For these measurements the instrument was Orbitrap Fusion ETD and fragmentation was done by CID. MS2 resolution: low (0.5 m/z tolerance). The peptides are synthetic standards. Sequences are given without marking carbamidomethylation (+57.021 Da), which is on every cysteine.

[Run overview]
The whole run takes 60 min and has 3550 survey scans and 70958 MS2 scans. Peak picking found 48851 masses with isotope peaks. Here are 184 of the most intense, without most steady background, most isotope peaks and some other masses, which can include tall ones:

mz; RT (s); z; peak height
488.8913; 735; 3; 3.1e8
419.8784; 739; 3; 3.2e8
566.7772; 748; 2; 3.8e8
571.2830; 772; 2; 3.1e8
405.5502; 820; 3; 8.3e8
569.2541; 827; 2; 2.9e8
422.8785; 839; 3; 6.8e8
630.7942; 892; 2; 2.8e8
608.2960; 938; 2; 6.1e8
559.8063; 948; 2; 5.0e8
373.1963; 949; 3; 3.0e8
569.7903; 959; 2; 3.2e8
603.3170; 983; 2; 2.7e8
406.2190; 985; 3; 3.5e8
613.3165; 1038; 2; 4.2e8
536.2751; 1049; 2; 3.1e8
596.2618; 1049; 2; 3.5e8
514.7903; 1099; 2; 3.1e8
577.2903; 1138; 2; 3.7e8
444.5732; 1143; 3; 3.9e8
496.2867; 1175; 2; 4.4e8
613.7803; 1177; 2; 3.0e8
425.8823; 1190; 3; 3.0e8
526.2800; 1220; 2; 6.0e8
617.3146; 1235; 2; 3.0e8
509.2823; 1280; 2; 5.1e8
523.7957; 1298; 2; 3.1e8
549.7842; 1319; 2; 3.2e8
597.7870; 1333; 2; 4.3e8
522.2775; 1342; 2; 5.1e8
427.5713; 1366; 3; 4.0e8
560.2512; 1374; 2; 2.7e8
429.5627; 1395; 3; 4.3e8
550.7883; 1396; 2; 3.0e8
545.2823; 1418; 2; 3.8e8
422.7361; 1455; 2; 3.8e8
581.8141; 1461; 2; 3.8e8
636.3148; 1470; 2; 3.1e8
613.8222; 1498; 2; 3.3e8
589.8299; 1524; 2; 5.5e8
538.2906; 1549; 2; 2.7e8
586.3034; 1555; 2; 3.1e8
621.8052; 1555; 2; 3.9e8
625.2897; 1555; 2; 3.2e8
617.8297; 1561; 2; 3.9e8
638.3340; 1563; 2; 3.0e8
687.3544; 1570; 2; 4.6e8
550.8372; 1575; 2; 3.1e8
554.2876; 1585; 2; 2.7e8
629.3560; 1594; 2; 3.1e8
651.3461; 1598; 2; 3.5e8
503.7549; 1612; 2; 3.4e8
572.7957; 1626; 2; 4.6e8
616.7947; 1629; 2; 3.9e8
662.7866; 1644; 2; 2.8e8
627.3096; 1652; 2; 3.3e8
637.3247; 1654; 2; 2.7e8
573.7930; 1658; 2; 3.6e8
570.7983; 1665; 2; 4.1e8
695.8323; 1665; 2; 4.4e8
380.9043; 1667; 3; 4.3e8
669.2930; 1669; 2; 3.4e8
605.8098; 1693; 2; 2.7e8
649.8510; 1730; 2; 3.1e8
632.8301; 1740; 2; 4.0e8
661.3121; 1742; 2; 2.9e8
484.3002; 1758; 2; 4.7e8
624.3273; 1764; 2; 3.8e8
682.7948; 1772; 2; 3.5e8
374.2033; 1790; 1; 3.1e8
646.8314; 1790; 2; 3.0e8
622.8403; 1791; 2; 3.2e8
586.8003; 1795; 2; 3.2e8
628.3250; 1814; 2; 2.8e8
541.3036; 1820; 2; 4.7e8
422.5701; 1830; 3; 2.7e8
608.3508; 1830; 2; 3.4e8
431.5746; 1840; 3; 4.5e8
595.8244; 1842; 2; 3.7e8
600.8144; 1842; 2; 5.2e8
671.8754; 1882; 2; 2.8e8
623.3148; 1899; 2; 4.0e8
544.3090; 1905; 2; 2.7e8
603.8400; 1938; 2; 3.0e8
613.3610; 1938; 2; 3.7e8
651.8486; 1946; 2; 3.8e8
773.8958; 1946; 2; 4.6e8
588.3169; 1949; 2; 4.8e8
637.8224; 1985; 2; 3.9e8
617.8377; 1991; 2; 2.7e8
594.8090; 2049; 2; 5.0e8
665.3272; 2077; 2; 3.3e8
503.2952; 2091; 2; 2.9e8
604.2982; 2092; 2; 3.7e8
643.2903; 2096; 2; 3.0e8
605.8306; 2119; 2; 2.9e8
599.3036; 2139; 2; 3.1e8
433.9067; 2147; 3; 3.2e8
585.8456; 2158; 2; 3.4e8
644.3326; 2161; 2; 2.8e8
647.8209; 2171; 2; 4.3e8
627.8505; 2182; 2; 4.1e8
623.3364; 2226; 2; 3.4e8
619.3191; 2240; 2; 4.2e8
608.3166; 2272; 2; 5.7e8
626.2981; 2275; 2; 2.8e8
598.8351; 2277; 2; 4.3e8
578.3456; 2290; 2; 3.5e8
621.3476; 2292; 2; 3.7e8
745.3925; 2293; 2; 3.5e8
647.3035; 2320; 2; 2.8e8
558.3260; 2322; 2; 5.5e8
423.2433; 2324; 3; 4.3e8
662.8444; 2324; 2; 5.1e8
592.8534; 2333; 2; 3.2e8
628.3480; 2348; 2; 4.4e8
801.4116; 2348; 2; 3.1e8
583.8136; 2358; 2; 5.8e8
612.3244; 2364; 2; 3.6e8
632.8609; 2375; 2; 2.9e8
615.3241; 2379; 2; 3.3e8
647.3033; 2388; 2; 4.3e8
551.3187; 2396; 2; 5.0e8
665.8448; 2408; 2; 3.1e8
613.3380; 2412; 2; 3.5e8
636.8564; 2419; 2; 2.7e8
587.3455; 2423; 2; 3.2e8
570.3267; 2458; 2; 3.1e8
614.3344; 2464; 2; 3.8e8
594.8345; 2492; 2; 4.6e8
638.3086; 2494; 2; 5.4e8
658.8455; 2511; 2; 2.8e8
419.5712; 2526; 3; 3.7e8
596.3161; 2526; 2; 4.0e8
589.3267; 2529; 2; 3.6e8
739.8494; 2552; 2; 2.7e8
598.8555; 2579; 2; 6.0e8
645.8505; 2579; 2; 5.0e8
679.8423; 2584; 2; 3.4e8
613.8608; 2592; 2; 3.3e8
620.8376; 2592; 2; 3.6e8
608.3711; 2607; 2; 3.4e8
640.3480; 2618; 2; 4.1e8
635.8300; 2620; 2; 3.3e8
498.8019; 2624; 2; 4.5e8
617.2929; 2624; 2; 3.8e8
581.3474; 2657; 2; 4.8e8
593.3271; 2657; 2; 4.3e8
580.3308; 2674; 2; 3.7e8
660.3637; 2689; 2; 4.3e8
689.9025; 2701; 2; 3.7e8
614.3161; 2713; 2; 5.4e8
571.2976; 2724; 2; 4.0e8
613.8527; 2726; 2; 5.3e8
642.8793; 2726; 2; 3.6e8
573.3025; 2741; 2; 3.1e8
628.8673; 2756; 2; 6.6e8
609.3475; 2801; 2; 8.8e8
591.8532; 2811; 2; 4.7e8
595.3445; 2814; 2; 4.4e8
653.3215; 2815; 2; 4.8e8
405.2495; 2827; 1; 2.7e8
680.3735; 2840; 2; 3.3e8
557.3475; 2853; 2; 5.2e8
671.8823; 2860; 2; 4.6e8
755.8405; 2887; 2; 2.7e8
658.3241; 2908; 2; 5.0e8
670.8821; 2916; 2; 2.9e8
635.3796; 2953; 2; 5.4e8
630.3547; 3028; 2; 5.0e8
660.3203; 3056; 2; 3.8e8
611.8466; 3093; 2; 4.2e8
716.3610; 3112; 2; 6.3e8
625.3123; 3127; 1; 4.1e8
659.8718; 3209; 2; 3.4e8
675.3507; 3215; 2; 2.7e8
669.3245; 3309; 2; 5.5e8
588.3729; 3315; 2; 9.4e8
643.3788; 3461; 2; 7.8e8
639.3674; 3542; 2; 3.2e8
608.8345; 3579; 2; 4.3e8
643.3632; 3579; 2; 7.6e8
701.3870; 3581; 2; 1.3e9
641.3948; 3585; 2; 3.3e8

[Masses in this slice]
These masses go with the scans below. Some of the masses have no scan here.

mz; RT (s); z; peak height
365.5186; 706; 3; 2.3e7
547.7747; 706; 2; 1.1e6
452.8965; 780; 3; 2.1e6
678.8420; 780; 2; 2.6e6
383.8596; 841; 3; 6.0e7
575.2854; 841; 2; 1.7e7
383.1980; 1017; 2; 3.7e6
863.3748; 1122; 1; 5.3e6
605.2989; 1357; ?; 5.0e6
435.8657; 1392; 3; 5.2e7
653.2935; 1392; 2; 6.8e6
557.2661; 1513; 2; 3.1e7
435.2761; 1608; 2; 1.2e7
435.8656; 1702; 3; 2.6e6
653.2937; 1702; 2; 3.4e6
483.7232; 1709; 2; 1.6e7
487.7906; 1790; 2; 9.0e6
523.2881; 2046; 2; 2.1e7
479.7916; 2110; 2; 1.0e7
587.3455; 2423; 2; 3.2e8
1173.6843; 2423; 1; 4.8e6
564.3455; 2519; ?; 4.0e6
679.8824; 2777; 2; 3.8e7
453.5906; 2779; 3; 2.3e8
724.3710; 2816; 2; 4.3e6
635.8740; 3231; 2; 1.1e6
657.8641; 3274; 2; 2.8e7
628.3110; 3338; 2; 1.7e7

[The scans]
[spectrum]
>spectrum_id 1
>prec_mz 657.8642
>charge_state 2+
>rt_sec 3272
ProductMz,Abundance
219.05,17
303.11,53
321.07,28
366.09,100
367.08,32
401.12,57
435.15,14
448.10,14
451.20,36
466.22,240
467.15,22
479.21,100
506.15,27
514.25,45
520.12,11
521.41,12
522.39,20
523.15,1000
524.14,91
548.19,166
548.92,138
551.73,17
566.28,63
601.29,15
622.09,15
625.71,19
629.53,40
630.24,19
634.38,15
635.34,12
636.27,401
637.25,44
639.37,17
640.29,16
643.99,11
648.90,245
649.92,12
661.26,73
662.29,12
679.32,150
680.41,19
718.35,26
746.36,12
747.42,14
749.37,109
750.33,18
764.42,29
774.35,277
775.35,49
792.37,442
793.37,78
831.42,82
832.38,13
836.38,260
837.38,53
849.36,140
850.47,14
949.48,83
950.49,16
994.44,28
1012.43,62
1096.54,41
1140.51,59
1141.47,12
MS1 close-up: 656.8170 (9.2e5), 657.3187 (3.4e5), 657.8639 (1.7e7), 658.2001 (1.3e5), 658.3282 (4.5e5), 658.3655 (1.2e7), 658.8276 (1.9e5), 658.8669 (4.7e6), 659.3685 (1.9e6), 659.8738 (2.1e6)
Candidate: AFFLSILGYQR
Probability correct: 99%
Assigned peaks: {"303.11": "y2", "366.09": "b3", "367.08": "b3 13C", "451.20": "a4", "466.22": "y3", "467.15": "y3 13C", "479.21": "b4", "506.15": "y4-NH3", "523.15": "y4", "524.14": "y4 13C", "548.19": "b5-H2O", "548.92": "y9++", "566.28": "b5", "636.27": "y5", "637.25": "y5 13C", "648.90": "parent-H2O++", "661.26": "b6-H2O", "662.29": "b6-H2O 13C", "679.32": "b6", "680.41": "b6 13C", "749.37": "y6", "750.33": "y6 13C", "764.42": "a7", "774.35": "b7-H2O", "775.35": "b7-H2O 13C", "792.37": "b7", "793.37": "b7 13C", "831.42": "b8-H2O", "832.38": "b8-H2O 13C", "836.38": "y7", "837.38": "y7 13C", "849.36": "b8", "850.47": "b8 13C", "949.48": "y8", "950.49": "y8 13C", "994.44": "b9-H2O", "1012.43": "b9", "1096.54": "y9", "1140.51": "b10", "1141.47": "b10 13C"}

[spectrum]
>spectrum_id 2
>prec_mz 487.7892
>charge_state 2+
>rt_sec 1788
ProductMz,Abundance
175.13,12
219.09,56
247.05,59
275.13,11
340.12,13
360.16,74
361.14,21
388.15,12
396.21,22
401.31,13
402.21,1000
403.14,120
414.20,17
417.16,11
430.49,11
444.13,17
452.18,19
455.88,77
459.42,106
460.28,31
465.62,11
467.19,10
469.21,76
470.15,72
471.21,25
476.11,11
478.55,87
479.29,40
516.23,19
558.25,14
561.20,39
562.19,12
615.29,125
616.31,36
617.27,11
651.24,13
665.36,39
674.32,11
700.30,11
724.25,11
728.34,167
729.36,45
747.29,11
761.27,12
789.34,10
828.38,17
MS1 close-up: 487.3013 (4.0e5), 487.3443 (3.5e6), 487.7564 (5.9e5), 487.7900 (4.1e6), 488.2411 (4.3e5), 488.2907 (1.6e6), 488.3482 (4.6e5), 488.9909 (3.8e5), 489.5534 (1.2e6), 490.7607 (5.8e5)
Candidate: M(ox)VLGVAIQK
Probability correct: 99%
Assigned peaks: {"219.09": "a2", "247.05": "b2", "360.16": "b3", "361.14": "b3 13C", "459.42": "y4", "460.28": "y4 13C", "478.55": "parent-H2O++", "615.29": "y6", "616.31": "y6 13C", "728.34": "y7", "729.36": "y7 13C"}

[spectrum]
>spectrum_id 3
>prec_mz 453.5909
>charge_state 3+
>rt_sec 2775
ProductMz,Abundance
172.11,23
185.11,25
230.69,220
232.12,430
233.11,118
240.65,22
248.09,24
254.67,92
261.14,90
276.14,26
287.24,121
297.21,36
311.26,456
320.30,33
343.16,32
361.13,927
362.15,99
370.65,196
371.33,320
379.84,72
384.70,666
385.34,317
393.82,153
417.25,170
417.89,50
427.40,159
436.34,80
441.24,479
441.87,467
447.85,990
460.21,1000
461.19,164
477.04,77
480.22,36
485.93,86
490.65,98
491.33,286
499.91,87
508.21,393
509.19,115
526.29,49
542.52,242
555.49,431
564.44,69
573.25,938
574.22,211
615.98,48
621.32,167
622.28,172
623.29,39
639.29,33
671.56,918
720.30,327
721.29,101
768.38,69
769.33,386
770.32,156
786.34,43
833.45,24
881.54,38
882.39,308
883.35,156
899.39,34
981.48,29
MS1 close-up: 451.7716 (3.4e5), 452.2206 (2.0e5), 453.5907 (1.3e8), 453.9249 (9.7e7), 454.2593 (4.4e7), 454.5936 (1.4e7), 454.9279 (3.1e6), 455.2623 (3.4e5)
Candidate: QFLHLFLVEGR
Probability correct: 99%
Assigned peaks: {"230.69": "y4++", "232.12": "y2", "248.09": "a2", "276.14": "b2", "287.24": "y5++", "311.26": "b5-H2O++", "320.30": "b5++", "343.16": "y3-H2O", "361.13": "y3 or a3", "384.70": "b6-H2O++", "393.82": "b6++", "417.25": "y7++", "441.24": "b7-H2O++", "447.85": "parent-H2O+++", "460.21": "y4", "461.19": "y4 13C", "485.93": "y8++", "490.65": "b8-H2O++", "499.91": "b8++", "508.21": "b4-H2O", "526.29": "b4", "542.52": "y9++", "555.49": "b9-H2O++", "564.44": "b9++", "573.25": "y5", "574.22": "y5 13C", "615.98": "y10++", "621.32": "b5-H2O", "622.28": "b5-NH3", "623.29": "b5-NH3 13C", "639.29": "b5", "720.30": "y6", "721.29": "y6 13C", "768.38": "b6-H2O", "786.34": "b6", "833.45": "y7", "881.54": "b7-H2O", "899.39": "b7", "981.48": "b8-NH3"}

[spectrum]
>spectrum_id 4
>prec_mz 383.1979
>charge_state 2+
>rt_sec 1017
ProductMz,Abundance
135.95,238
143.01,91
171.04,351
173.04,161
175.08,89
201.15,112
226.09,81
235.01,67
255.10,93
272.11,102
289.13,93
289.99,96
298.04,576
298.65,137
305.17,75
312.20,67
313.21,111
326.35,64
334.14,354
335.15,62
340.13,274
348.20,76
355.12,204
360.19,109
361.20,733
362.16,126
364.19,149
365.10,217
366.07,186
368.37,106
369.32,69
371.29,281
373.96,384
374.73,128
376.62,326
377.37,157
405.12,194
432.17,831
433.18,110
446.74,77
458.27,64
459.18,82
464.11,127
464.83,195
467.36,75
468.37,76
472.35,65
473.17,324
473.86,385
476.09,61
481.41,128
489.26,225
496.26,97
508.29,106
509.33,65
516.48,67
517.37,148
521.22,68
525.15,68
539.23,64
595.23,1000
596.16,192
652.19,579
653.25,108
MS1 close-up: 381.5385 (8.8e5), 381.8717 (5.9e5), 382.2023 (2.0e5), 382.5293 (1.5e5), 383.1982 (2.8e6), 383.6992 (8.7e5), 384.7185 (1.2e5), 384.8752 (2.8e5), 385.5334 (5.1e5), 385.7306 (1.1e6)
Candidate: LGYAADR
Probability correct: 99%
Assigned peaks: {"135.95": "immonium Y", "143.01": "a2", "171.04": "b2", "175.08": "y1", "272.11": "y2-H2O", "289.99": "y2", "298.04": "y5++", "334.14": "b3", "361.20": "y3", "362.16": "y3 13C", "373.96": "parent-H2O++", "405.12": "b4", "432.17": "y4", "433.18": "y4 13C", "458.27": "b5-H2O", "476.09": "b5", "595.23": "y5", "596.16": "y5 13C", "652.19": "y6", "653.25": "y6 13C"}

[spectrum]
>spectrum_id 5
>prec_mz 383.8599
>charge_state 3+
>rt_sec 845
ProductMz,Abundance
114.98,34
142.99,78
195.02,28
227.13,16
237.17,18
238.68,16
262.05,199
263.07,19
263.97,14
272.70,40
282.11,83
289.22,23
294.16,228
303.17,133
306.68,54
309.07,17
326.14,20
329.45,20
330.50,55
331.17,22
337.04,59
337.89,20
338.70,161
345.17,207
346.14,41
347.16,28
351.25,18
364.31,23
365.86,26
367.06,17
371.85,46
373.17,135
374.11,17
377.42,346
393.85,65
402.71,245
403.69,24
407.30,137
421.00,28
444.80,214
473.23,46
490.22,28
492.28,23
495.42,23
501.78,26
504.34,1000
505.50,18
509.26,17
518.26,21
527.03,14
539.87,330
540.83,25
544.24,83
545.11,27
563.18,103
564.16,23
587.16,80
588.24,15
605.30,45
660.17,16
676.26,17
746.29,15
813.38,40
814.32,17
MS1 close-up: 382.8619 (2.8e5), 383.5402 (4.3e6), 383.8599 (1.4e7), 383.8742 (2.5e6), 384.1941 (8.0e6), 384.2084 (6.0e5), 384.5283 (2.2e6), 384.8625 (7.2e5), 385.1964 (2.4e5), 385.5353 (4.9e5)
Candidate: AAGHPEPLDSR
Probability correct: 99%
Assigned peaks: {"114.98": "a2", "142.99": "b2", "262.05": "y2", "282.11": "b6++", "294.16": "y5++", "337.04": "b4", "407.30": "y7++", "444.80": "b9++", "473.23": "y4-NH3", "490.22": "y4", "504.34": "y9++", "539.87": "y10++", "563.18": "b6", "564.16": "b6 13C", "587.16": "y5", "588.24": "y5 13C", "813.38": "y7", "814.32": "y7 13C"}

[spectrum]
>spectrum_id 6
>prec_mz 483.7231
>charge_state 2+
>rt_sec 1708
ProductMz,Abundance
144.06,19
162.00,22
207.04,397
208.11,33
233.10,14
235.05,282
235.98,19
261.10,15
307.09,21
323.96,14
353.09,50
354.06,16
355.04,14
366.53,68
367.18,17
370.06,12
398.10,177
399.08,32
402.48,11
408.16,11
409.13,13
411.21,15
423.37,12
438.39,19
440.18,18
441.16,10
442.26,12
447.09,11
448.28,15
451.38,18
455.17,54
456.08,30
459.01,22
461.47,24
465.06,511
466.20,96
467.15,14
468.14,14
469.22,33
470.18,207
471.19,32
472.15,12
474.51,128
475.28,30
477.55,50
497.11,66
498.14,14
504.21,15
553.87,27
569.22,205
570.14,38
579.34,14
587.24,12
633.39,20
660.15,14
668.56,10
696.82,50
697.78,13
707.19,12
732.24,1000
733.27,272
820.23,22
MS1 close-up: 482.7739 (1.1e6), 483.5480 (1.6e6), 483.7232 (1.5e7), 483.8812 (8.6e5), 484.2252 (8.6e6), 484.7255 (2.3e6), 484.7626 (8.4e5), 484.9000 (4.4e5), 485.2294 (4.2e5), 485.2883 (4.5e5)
Candidate: SFYVYCK
Probability correct: 99%
Assigned peaks: {"207.04": "a2", "235.05": "b2", "307.09": "y2", "366.53": "y5++", "398.10": "b3", "399.08": "b3 13C", "469.22": "a4", "470.18": "y3", "471.19": "y3 13C", "474.51": "parent-H2O++", "497.11": "b4", "498.14": "b4 13C", "569.22": "y4", "570.14": "y4 13C", "732.24": "y5", "733.27": "y5 13C", "820.23": "b6"}

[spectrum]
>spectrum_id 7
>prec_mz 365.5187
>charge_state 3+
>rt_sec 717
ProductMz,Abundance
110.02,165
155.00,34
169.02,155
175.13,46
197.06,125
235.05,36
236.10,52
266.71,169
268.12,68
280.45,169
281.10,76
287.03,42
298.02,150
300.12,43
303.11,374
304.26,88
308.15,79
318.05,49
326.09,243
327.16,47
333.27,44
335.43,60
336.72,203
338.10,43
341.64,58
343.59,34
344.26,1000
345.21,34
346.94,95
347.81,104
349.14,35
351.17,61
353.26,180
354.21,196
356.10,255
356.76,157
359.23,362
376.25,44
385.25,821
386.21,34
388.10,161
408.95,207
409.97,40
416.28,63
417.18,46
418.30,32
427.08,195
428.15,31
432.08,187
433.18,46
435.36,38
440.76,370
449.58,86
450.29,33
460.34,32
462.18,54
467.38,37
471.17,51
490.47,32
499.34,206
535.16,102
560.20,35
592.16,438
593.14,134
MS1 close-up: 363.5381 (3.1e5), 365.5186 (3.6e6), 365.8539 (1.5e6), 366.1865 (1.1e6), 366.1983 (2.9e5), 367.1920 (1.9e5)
Candidate: PVEPHM(ox)GVGR
Probability correct: 99%
Assigned peaks: {"110.02": "immonium H", "169.02": "a2", "175.13": "y1", "197.06": "b2", "268.12": "y5++", "280.45": "b5++", "298.02": "a3", "308.15": "b3-H2O", "326.09": "b3", "336.72": "y6++", "354.21": "b6++", "385.25": "y7++", "388.10": "y4", "432.08": "b8++", "440.76": "y8-H2O++", "449.58": "y8++", "499.34": "y9++", "535.16": "y5", "560.20": "b5"}

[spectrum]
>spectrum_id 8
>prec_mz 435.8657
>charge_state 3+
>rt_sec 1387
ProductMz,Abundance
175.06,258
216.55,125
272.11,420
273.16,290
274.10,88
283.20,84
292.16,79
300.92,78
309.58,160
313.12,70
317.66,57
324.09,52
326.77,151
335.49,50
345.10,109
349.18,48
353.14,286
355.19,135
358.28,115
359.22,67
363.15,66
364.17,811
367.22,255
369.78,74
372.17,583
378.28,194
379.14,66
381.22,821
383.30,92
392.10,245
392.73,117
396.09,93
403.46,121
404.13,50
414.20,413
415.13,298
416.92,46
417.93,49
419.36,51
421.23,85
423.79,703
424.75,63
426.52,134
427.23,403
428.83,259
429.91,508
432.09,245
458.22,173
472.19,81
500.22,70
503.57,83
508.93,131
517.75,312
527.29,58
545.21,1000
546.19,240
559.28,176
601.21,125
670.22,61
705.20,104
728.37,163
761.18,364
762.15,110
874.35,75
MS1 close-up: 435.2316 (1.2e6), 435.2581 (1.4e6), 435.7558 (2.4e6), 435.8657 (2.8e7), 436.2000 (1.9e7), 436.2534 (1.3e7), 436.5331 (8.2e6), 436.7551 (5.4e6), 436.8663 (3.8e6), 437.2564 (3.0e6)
Candidate: SAHGFTCICPR
Probability correct: 99%
Assigned peaks: {"175.06": "y1", "216.55": "y3++", "272.11": "y2", "292.16": "b6-H2O++", "353.14": "b4 or y5++", "372.17": "b7-H2O++", "381.22": "b7++", "383.30": "y9+++", "404.13": "y6++", "414.20": "y3-H2O", "428.83": "b8-H2O++", "429.91": "parent-H2O+++", "432.09": "y3", "500.22": "b5", "517.75": "b9++", "527.29": "y4-H2O", "545.21": "y4", "546.19": "y4 13C", "601.21": "b6", "705.20": "y5", "761.18": "b7", "762.15": "b7 13C", "874.35": "b8"}

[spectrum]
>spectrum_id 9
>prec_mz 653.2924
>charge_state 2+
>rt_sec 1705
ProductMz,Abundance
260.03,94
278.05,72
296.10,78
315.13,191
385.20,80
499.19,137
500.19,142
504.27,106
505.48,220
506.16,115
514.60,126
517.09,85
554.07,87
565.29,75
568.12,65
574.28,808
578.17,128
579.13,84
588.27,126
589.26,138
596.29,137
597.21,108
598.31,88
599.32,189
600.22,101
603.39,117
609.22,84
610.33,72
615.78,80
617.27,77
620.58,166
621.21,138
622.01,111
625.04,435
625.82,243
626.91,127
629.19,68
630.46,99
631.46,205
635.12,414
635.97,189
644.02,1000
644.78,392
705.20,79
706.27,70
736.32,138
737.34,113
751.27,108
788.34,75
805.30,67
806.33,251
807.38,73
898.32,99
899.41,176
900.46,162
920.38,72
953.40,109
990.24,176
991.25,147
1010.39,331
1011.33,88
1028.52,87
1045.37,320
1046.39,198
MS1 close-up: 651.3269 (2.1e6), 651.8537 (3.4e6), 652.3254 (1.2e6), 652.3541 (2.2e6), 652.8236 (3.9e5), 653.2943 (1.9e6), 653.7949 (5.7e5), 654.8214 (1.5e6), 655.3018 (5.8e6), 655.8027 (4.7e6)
Candidate: SAHGFTCICPR
Probability correct: 95%
Assigned peaks: {"278.05": "b3-H2O", "296.10": "b3", "500.19": "b5", "565.29": "y9-H2O++", "574.28": "y9++", "644.02": "parent-H2O++", "705.20": "y5", "788.34": "y6-H2O", "806.33": "y6", "807.38": "y6 13C", "953.40": "y7", "1010.39": "y8", "1011.33": "y8 13C"}

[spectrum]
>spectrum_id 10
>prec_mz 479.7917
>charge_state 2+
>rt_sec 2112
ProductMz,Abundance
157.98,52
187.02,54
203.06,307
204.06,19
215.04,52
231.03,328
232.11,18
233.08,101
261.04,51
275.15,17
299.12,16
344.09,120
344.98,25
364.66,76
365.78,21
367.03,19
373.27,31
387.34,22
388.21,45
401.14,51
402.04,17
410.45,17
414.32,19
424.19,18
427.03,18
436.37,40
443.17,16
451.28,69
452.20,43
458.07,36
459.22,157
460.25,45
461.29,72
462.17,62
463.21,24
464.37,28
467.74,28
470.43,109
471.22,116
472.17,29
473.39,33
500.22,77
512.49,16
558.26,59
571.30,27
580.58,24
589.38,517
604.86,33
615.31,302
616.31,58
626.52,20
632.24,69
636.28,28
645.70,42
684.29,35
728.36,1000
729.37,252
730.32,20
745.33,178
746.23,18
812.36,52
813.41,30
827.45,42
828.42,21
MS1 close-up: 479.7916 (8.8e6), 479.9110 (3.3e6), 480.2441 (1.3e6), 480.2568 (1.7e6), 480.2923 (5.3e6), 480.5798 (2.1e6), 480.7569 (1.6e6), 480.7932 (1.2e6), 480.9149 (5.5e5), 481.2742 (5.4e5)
Compared with scan 2, this peptide measures about 16.00 Da lighter. Shared peaks include that scan's y4, y6 and y7. Shifted by that mass: scan 2's b2 to 231.03, b3 to 344.09.
Candidate: MVLGVAIQK
Probability correct: 99%
Assigned peaks: {"203.06": "a2", "231.03": "b2", "344.09": "b3", "364.66": "y7++", "388.21": "y3", "401.14": "b4", "402.04": "b4 13C", "459.22": "y4", "460.25": "y4 13C", "470.43": "parent-H2O++", "500.22": "b5", "558.26": "y5", "571.30": "b6", "615.31": "y6", "616.31": "y6 13C", "684.29": "b7", "728.36": "y7", "729.37": "y7 13C", "812.36": "b8", "813.41": "b8 13C", "827.45": "y8", "828.42": "y8 13C"}

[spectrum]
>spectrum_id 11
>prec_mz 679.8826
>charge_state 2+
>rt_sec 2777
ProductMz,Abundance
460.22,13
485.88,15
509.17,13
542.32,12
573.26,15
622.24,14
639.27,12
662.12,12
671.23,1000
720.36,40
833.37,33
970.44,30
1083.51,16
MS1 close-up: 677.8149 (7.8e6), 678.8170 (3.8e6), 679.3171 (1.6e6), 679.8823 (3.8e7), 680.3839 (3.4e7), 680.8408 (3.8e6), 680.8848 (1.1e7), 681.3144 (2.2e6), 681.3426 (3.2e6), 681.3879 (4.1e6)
The same neutral mass as scan 3, in a different charge state and at about the same time. The peaks in common include that scan's b5, y4, y6 and y7.
Candidate: QFLHLFLVEGR
Probability correct: 99%
Assigned peaks: {"460.22": "y4", "509.17": "b4-NH3", "622.24": "b5-NH3", "639.27": "b5", "671.23": "parent-H2O++", "720.36": "y6", "833.37": "y7", "970.44": "y8"}

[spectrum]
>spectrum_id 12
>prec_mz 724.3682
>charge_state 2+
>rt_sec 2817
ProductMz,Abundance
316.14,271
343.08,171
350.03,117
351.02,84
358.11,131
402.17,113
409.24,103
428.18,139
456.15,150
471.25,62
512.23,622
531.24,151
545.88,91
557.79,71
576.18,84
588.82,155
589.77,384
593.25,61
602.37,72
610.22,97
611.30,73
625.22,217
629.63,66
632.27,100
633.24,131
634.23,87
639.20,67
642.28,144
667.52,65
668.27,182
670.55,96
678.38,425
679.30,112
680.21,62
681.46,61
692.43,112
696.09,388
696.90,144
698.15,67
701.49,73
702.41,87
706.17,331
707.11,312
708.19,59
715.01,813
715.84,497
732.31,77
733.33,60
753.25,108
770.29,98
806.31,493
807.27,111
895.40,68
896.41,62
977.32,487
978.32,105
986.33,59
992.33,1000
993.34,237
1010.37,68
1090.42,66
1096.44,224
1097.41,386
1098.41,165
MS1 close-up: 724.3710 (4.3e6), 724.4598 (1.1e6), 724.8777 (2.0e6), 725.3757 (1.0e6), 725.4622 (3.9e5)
Candidate: IDNLWQFENLR
Probability correct: 99%
Assigned peaks: {"343.08": "b3", "402.17": "y3", "428.18": "a4", "456.15": "b4", "531.24": "y4", "610.22": "y9++", "625.22": "b5-NH3", "642.28": "b5", "678.38": "y5", "679.30": "y5 13C", "715.01": "parent-H2O++", "753.25": "b6-NH3", "770.29": "b6", "806.31": "y6", "807.27": "y6 13C", "992.33": "y7", "993.34": "y7 13C"}

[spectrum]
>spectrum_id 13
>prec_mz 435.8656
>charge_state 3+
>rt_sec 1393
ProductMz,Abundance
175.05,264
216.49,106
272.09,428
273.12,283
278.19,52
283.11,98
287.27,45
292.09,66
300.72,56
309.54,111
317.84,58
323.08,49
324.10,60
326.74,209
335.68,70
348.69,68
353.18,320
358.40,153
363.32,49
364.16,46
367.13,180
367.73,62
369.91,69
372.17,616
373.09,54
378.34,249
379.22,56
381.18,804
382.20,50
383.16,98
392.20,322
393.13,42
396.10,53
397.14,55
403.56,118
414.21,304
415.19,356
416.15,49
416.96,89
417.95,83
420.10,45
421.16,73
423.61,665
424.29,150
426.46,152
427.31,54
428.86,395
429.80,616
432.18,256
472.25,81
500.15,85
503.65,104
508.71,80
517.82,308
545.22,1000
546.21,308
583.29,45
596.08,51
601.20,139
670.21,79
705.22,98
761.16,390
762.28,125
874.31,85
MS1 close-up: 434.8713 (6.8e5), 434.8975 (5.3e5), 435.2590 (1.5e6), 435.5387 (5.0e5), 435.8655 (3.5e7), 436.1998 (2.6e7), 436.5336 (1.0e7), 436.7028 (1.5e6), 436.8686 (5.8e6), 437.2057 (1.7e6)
Same precursor as scan 8 and at about the same time. Recurring here: scan 8's b9++, y1, y2, y3, y3++, y4, y5 and y9+++.
Candidate: SAHGFTCICPR
Probability correct: 99%
Assigned peaks: {"175.05": "y1", "216.49": "y3++", "272.09": "y2", "292.09": "b6-H2O++", "353.18": "y5++ or b4", "372.17": "b7-H2O++", "381.18": "b7++", "383.16": "y9+++", "403.56": "y6++", "414.21": "y3-H2O", "428.86": "b8-H2O++", "429.80": "parent-H2O+++", "432.18": "y3", "500.15": "b5", "508.71": "b9-H2O++", "517.82": "b9++", "545.22": "y4", "546.21": "y4 13C", "583.29": "b6-H2O", "601.20": "b6", "705.22": "y5", "761.16": "b7", "762.28": "b7 13C", "874.31": "b8"}

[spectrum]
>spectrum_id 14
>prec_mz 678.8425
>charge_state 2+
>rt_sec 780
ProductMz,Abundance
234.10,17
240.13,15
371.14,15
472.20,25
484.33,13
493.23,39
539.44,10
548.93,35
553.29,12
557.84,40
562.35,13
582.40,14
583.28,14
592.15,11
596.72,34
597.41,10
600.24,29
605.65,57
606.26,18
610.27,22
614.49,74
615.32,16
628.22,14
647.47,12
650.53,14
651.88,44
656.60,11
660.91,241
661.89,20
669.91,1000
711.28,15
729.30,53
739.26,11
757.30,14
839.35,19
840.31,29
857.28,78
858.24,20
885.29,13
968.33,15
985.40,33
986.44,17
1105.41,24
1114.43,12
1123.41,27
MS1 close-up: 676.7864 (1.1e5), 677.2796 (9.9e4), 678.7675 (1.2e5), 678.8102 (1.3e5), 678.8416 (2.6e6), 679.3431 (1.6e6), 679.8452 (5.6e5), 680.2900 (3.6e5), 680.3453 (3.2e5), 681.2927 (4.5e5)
Candidate: ELEKQEQTHSK
Probability correct: 99%
Assigned peaks: {"234.10": "y2", "371.14": "y3", "493.23": "y8++", "557.84": "y9++", "610.27": "b5-H2O", "614.49": "y10++", "669.91": "parent-H2O++", "757.30": "b6", "840.31": "y7-NH3", "985.40": "y8", "1105.41": "b9-H2O", "1123.41": "b9"}

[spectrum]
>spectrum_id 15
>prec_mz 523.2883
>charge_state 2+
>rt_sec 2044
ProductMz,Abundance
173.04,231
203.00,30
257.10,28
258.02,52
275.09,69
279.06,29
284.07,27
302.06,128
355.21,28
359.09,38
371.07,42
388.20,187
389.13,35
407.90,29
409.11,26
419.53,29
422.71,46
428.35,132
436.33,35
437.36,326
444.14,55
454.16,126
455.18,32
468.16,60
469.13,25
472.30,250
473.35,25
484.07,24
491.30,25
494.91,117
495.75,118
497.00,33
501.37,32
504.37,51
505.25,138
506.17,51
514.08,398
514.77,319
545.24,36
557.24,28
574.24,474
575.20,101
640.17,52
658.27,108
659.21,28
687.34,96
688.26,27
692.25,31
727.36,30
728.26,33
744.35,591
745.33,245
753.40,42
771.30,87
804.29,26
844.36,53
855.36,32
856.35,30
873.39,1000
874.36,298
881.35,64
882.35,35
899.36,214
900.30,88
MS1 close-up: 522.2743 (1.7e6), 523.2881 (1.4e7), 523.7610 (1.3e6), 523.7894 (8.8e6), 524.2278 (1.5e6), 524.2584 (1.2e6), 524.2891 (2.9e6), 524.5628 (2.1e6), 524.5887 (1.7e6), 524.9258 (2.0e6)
Candidate: TAEGLWLQK
Probability correct: 99%
Assigned peaks: {"173.04": "b2", "257.10": "y2-H2O", "275.09": "y2", "284.07": "b3-H2O", "302.06": "b3", "359.09": "b4", "388.20": "y3", "389.13": "y3 13C", "428.35": "y7-H2O++", "437.36": "y7++", "444.14": "a5", "454.16": "b5-H2O", "455.18": "b5-H2O 13C", "472.30": "b5", "473.35": "b5 13C", "514.08": "parent-H2O++", "557.24": "y4-NH3", "574.24": "y4", "575.20": "y4 13C", "640.17": "b6-H2O", "658.27": "b6", "659.21": "b6 13C", "687.34": "y5", "688.26": "y5 13C", "727.36": "y6-NH3", "744.35": "y6", "745.33": "y6 13C", "753.40": "b7-H2O", "771.30": "b7", "855.36": "y7-H2O", "873.39": "y7", "874.36": "y7 13C", "881.35": "b8-H2O", "899.36": "b8", "900.30": "b8 13C"}

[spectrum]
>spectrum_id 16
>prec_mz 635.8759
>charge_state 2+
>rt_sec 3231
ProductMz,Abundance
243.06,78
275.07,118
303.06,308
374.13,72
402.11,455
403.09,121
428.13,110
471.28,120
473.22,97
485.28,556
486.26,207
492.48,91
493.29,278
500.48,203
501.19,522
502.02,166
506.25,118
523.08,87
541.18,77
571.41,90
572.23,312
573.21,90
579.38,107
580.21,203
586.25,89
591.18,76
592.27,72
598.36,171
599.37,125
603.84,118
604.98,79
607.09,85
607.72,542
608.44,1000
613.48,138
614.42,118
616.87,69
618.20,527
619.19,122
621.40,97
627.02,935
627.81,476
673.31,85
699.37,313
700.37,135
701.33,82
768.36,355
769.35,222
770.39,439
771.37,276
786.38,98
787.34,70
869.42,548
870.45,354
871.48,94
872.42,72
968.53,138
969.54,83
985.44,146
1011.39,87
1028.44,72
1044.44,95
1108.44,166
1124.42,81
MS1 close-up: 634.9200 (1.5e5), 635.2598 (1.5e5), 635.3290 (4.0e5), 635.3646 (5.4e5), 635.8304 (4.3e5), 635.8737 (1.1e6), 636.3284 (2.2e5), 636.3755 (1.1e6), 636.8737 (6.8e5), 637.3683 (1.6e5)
Candidate: (+26)-EFVVATLPQLK
Probability correct: 85%
Assigned peaks: {"243.06": "y2-NH3", "275.07": "a2", "303.06": "b2", "374.13": "a3", "402.11": "b3", "403.09": "b3 13C", "473.22": "a4", "485.28": "y4", "486.26": "y4 13C", "501.19": "b4", "502.02": "b4 13C", "572.23": "b5", "573.21": "b5 13C", "598.36": "y5", "627.02": "parent-H2O++", "673.31": "b6", "699.37": "y6", "700.37": "y6 13C", "768.36": "b7-H2O", "769.35": "b7-H2O 13C", "770.39": "y7", "771.37": "y7 13C", "786.38": "b7", "869.42": "y8", "870.45": "y8 13C", "968.53": "y9", "969.54": "y9 13C", "1011.39": "b9", "1124.42": "b10"}

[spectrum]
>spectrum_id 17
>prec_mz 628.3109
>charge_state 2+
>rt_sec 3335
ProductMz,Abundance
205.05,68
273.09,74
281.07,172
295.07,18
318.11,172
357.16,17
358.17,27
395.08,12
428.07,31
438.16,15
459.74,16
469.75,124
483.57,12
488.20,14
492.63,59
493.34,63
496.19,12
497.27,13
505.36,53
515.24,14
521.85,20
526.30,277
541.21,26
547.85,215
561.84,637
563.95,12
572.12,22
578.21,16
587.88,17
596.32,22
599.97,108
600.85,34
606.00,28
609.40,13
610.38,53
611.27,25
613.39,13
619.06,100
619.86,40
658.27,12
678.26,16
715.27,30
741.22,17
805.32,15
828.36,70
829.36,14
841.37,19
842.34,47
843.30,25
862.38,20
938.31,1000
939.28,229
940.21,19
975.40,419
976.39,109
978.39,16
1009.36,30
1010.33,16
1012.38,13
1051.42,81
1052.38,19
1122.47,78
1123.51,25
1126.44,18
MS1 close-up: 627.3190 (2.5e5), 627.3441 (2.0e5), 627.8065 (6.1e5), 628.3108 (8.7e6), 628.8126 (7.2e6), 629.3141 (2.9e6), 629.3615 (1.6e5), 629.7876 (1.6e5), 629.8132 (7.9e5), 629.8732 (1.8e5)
Candidate: GFLPYHIFFD
Probability correct: 99%
Assigned peaks: {"205.05": "b2", "281.07": "y2", "318.11": "b3", "358.17": "b6++", "428.07": "y3", "469.75": "y7++", "526.30": "y8++", "541.21": "y4", "561.84": "b9++", "578.21": "b5", "599.97": "y9++", "619.06": "parent-H2O++", "715.27": "b6", "828.36": "b7", "829.36": "b7 13C", "938.31": "y7", "939.28": "y7 13C", "975.40": "b8", "976.39": "b8 13C", "1051.42": "y8", "1052.38": "y8 13C", "1122.47": "b9", "1123.51": "b9 13C"}

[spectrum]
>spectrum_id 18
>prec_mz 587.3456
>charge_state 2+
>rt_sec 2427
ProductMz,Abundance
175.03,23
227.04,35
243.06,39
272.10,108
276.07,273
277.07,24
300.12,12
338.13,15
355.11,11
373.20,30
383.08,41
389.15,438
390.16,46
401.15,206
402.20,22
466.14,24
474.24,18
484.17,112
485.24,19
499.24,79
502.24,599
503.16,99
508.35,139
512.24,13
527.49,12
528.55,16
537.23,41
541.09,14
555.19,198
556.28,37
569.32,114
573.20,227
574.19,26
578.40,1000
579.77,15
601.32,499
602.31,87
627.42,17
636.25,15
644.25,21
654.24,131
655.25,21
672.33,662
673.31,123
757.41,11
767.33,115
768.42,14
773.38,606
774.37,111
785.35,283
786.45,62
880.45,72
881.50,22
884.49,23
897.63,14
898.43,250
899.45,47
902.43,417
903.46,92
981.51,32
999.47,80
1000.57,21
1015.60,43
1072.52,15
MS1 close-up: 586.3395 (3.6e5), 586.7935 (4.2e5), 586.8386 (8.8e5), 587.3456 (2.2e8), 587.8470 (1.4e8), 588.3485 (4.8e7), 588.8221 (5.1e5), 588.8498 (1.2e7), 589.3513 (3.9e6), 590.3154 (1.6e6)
Candidate: TGLETAVLLTR
Probability correct: 99%
Assigned peaks: {"175.03": "y1", "272.10": "b3", "276.07": "y2", "373.20": "a4", "383.08": "b4-H2O", "389.15": "y3", "390.16": "y3 13C", "401.15": "b4", "402.20": "b4 13C", "484.17": "b5-H2O", "499.24": "y9-H2O++", "502.24": "y4", "503.16": "y4 13C", "508.35": "y9++", "555.19": "b6-H2O", "556.28": "b6-H2O 13C", "573.20": "b6", "574.19": "b6 13C", "578.40": "parent-H2O++", "601.32": "y5", "602.31": "y5 13C", "644.25": "a7", "654.24": "b7-H2O", "672.33": "y6", "673.31": "y6 13C", "767.33": "b8-H2O", "768.42": "b8-H2O 13C", "773.38": "y7", "774.37": "y7 13C", "785.35": "b8", "786.45": "b8 13C", "880.45": "b9-H2O", "881.50": "b9-H2O 13C", "884.49": "y8-H2O", "898.43": "b9", "899.45": "b9 13C", "902.43": "y8", "903.46": "y8 13C", "981.51": "b10-H2O", "999.47": "b10", "1000.57": "b10 13C", "1015.60": "y9"}

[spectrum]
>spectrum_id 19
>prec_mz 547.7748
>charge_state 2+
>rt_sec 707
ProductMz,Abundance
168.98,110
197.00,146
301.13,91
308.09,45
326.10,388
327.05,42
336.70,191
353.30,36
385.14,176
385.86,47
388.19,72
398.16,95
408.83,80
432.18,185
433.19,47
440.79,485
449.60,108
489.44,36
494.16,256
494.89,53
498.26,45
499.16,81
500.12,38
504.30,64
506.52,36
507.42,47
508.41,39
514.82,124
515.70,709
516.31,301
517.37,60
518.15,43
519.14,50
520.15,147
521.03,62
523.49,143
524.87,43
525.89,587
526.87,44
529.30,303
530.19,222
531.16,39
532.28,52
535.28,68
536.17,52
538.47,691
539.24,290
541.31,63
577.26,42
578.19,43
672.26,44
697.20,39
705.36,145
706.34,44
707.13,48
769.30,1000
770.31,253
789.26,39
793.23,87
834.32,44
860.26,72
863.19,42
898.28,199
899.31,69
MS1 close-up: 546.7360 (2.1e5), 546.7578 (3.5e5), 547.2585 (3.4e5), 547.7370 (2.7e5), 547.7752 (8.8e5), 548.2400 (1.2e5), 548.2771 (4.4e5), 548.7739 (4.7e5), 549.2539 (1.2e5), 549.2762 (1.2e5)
The same neutral mass as scan 7, at another charge and at about the same time. Shared peaks include that scan's b3, b8++, y4, y5, y6++, y7++, y8++ and y9++.
Candidate: PVEPHM(ox)GVGR
Probability correct: 99%
Assigned peaks: {"168.98": "a2", "197.00": "b2", "308.09": "b3-H2O", "326.10": "b3", "336.70": "y6++", "385.14": "y7++", "388.19": "y4", "432.18": "b8++", "440.79": "y8-H2O++", "449.60": "y8++", "499.16": "y9++", "535.28": "y5", "538.47": "parent-H2O++", "672.26": "y6", "707.13": "b6", "769.30": "y7", "770.31": "y7 13C", "863.19": "b8", "898.28": "y8", "899.31": "y8 13C"}

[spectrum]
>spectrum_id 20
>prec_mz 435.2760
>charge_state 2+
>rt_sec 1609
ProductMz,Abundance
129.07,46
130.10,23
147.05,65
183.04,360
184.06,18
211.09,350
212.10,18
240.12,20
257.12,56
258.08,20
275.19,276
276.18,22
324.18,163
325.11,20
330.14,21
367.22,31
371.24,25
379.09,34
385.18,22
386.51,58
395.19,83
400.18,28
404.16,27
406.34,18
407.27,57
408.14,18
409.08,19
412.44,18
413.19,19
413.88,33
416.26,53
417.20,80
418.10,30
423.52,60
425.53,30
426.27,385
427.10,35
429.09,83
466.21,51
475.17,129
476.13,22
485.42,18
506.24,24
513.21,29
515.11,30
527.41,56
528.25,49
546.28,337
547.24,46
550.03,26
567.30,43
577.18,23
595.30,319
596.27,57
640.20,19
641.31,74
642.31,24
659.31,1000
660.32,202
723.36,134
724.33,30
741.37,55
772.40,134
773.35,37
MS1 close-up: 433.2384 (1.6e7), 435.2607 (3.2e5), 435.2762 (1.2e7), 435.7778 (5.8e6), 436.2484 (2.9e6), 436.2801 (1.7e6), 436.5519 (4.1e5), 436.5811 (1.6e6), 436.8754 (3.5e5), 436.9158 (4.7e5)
Candidate: PLLAAEKK
Probability correct: 99%
Assigned peaks: {"129.07": "y1-H2O", "147.05": "y1", "183.04": "a2", "211.09": "b2", "257.12": "y2-H2O", "275.19": "y2", "324.18": "b3", "330.14": "y6++", "367.22": "a4", "395.19": "b4", "404.16": "y3", "426.27": "parent-H2O++", "466.21": "b5", "475.17": "y4", "476.13": "y4 13C", "546.28": "y5", "547.24": "y5 13C", "567.30": "a6", "577.18": "b6-H2O", "595.30": "b6", "596.27": "b6 13C", "641.31": "y6-H2O", "659.31": "y6", "660.32": "y6 13C", "723.36": "b7", "724.33": "b7 13C", "772.40": "y7", "773.35": "y7 13C"}

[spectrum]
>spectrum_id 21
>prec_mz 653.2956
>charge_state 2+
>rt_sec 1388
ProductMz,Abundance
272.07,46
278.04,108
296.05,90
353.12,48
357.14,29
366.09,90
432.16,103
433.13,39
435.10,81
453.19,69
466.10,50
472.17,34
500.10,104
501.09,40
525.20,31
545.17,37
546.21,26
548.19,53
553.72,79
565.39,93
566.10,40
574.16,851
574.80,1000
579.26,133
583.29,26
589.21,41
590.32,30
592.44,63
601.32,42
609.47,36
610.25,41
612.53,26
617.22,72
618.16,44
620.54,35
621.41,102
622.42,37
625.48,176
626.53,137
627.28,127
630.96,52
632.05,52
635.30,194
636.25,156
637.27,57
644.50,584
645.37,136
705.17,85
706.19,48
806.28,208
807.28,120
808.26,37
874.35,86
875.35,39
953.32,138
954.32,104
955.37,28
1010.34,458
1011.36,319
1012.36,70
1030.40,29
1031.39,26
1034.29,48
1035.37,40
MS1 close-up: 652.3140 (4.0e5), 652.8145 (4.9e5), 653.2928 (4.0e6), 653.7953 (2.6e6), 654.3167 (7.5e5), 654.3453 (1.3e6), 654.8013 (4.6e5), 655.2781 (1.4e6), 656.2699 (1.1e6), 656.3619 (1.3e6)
Same neutral mass as scan 8, at another charge and at about the same time. The peaks in common include that scan's b5, b8, y2, y3, y4 and y5.
Candidate: SAHGFTCICPR
Probability correct: 99%
Assigned peaks: {"272.07": "y2", "278.04": "b3-H2O", "296.05": "b3", "432.16": "y3", "433.13": "y3 13C", "472.17": "a5", "500.10": "b5", "501.09": "b5 13C", "545.17": "y4", "574.16": "y9++", "644.50": "parent-H2O++", "705.17": "y5", "706.19": "y5 13C", "806.28": "y6", "807.28": "y6 13C", "874.35": "b8", "875.35": "b8 13C", "953.32": "y7", "954.32": "y7 13C", "1010.34": "y8", "1011.36": "y8 13C", "1034.29": "b9", "1035.37": "b9 13C"}

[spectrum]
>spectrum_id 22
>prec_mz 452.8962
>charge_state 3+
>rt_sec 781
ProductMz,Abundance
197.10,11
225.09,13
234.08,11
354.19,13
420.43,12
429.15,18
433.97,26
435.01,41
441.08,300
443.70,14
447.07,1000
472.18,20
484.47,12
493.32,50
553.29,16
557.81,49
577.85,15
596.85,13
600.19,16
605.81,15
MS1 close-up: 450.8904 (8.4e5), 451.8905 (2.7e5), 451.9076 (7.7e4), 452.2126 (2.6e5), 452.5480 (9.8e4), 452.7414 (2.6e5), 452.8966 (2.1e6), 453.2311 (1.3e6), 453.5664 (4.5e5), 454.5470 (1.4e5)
Candidate: ELEKQEQTHSK
Probability correct: 99%
Assigned peaks: {"447.07": "parent-H2O+++", "493.32": "y8++", "557.81": "y9++"}

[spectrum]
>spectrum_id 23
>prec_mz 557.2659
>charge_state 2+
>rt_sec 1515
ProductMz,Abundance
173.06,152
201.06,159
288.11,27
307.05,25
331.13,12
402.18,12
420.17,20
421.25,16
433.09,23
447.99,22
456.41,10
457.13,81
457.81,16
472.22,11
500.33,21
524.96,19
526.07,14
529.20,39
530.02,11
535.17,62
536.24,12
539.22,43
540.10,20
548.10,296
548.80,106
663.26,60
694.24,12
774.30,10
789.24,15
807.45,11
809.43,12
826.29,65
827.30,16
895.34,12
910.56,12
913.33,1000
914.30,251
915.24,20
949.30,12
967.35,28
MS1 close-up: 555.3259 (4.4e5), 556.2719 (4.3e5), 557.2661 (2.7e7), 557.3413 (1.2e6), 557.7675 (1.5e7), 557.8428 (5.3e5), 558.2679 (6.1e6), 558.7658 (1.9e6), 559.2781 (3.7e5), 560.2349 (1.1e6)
Candidate: TVSYQDLCK
Probability correct: 99%
Assigned peaks: {"173.06": "a2", "201.06": "b2", "288.11": "b3", "307.05": "y2", "420.17": "y3", "433.09": "b4-H2O", "457.13": "y7++", "535.17": "y4", "536.24": "y4 13C", "548.10": "parent-H2O++", "663.26": "y5", "694.24": "b6", "826.29": "y6", "827.30": "y6 13C", "913.33": "y7", "914.30": "y7 13C", "967.35": "b8"}

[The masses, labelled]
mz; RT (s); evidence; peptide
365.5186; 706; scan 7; PVEPHM(ox)GVGR
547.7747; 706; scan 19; PVEPHM(ox)GVGR
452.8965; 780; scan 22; ELEKQEQTHSK
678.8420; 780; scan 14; ELEKQEQTHSK
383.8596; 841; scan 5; AAGHPEPLDSR
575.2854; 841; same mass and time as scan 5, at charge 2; AAGHPEPLDSR
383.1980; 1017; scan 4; LGYAADR
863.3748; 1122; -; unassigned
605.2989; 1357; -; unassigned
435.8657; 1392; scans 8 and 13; SAHGFTCICPR
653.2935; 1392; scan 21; SAHGFTCICPR
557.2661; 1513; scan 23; TVSYQDLCK
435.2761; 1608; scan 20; PLLAAEKK
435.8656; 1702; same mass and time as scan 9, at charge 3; SAHGFTCICPR
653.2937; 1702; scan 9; SAHGFTCICPR
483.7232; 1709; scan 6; SFYVYCK
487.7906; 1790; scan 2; M(ox)VLGVAIQK
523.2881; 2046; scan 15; TAEGLWLQK
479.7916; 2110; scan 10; MVLGVAIQK
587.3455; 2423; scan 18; TGLETAVLLTR
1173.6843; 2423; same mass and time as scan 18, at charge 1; TGLETAVLLTR
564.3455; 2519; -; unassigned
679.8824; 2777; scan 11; QFLHLFLVEGR
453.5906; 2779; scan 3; QFLHLFLVEGR
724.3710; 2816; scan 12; IDNLWQFENLR
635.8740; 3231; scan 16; (+26)-EFVVATLPQLK
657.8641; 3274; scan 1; AFFLSILGYQR
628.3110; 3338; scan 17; GFLPYHIFFD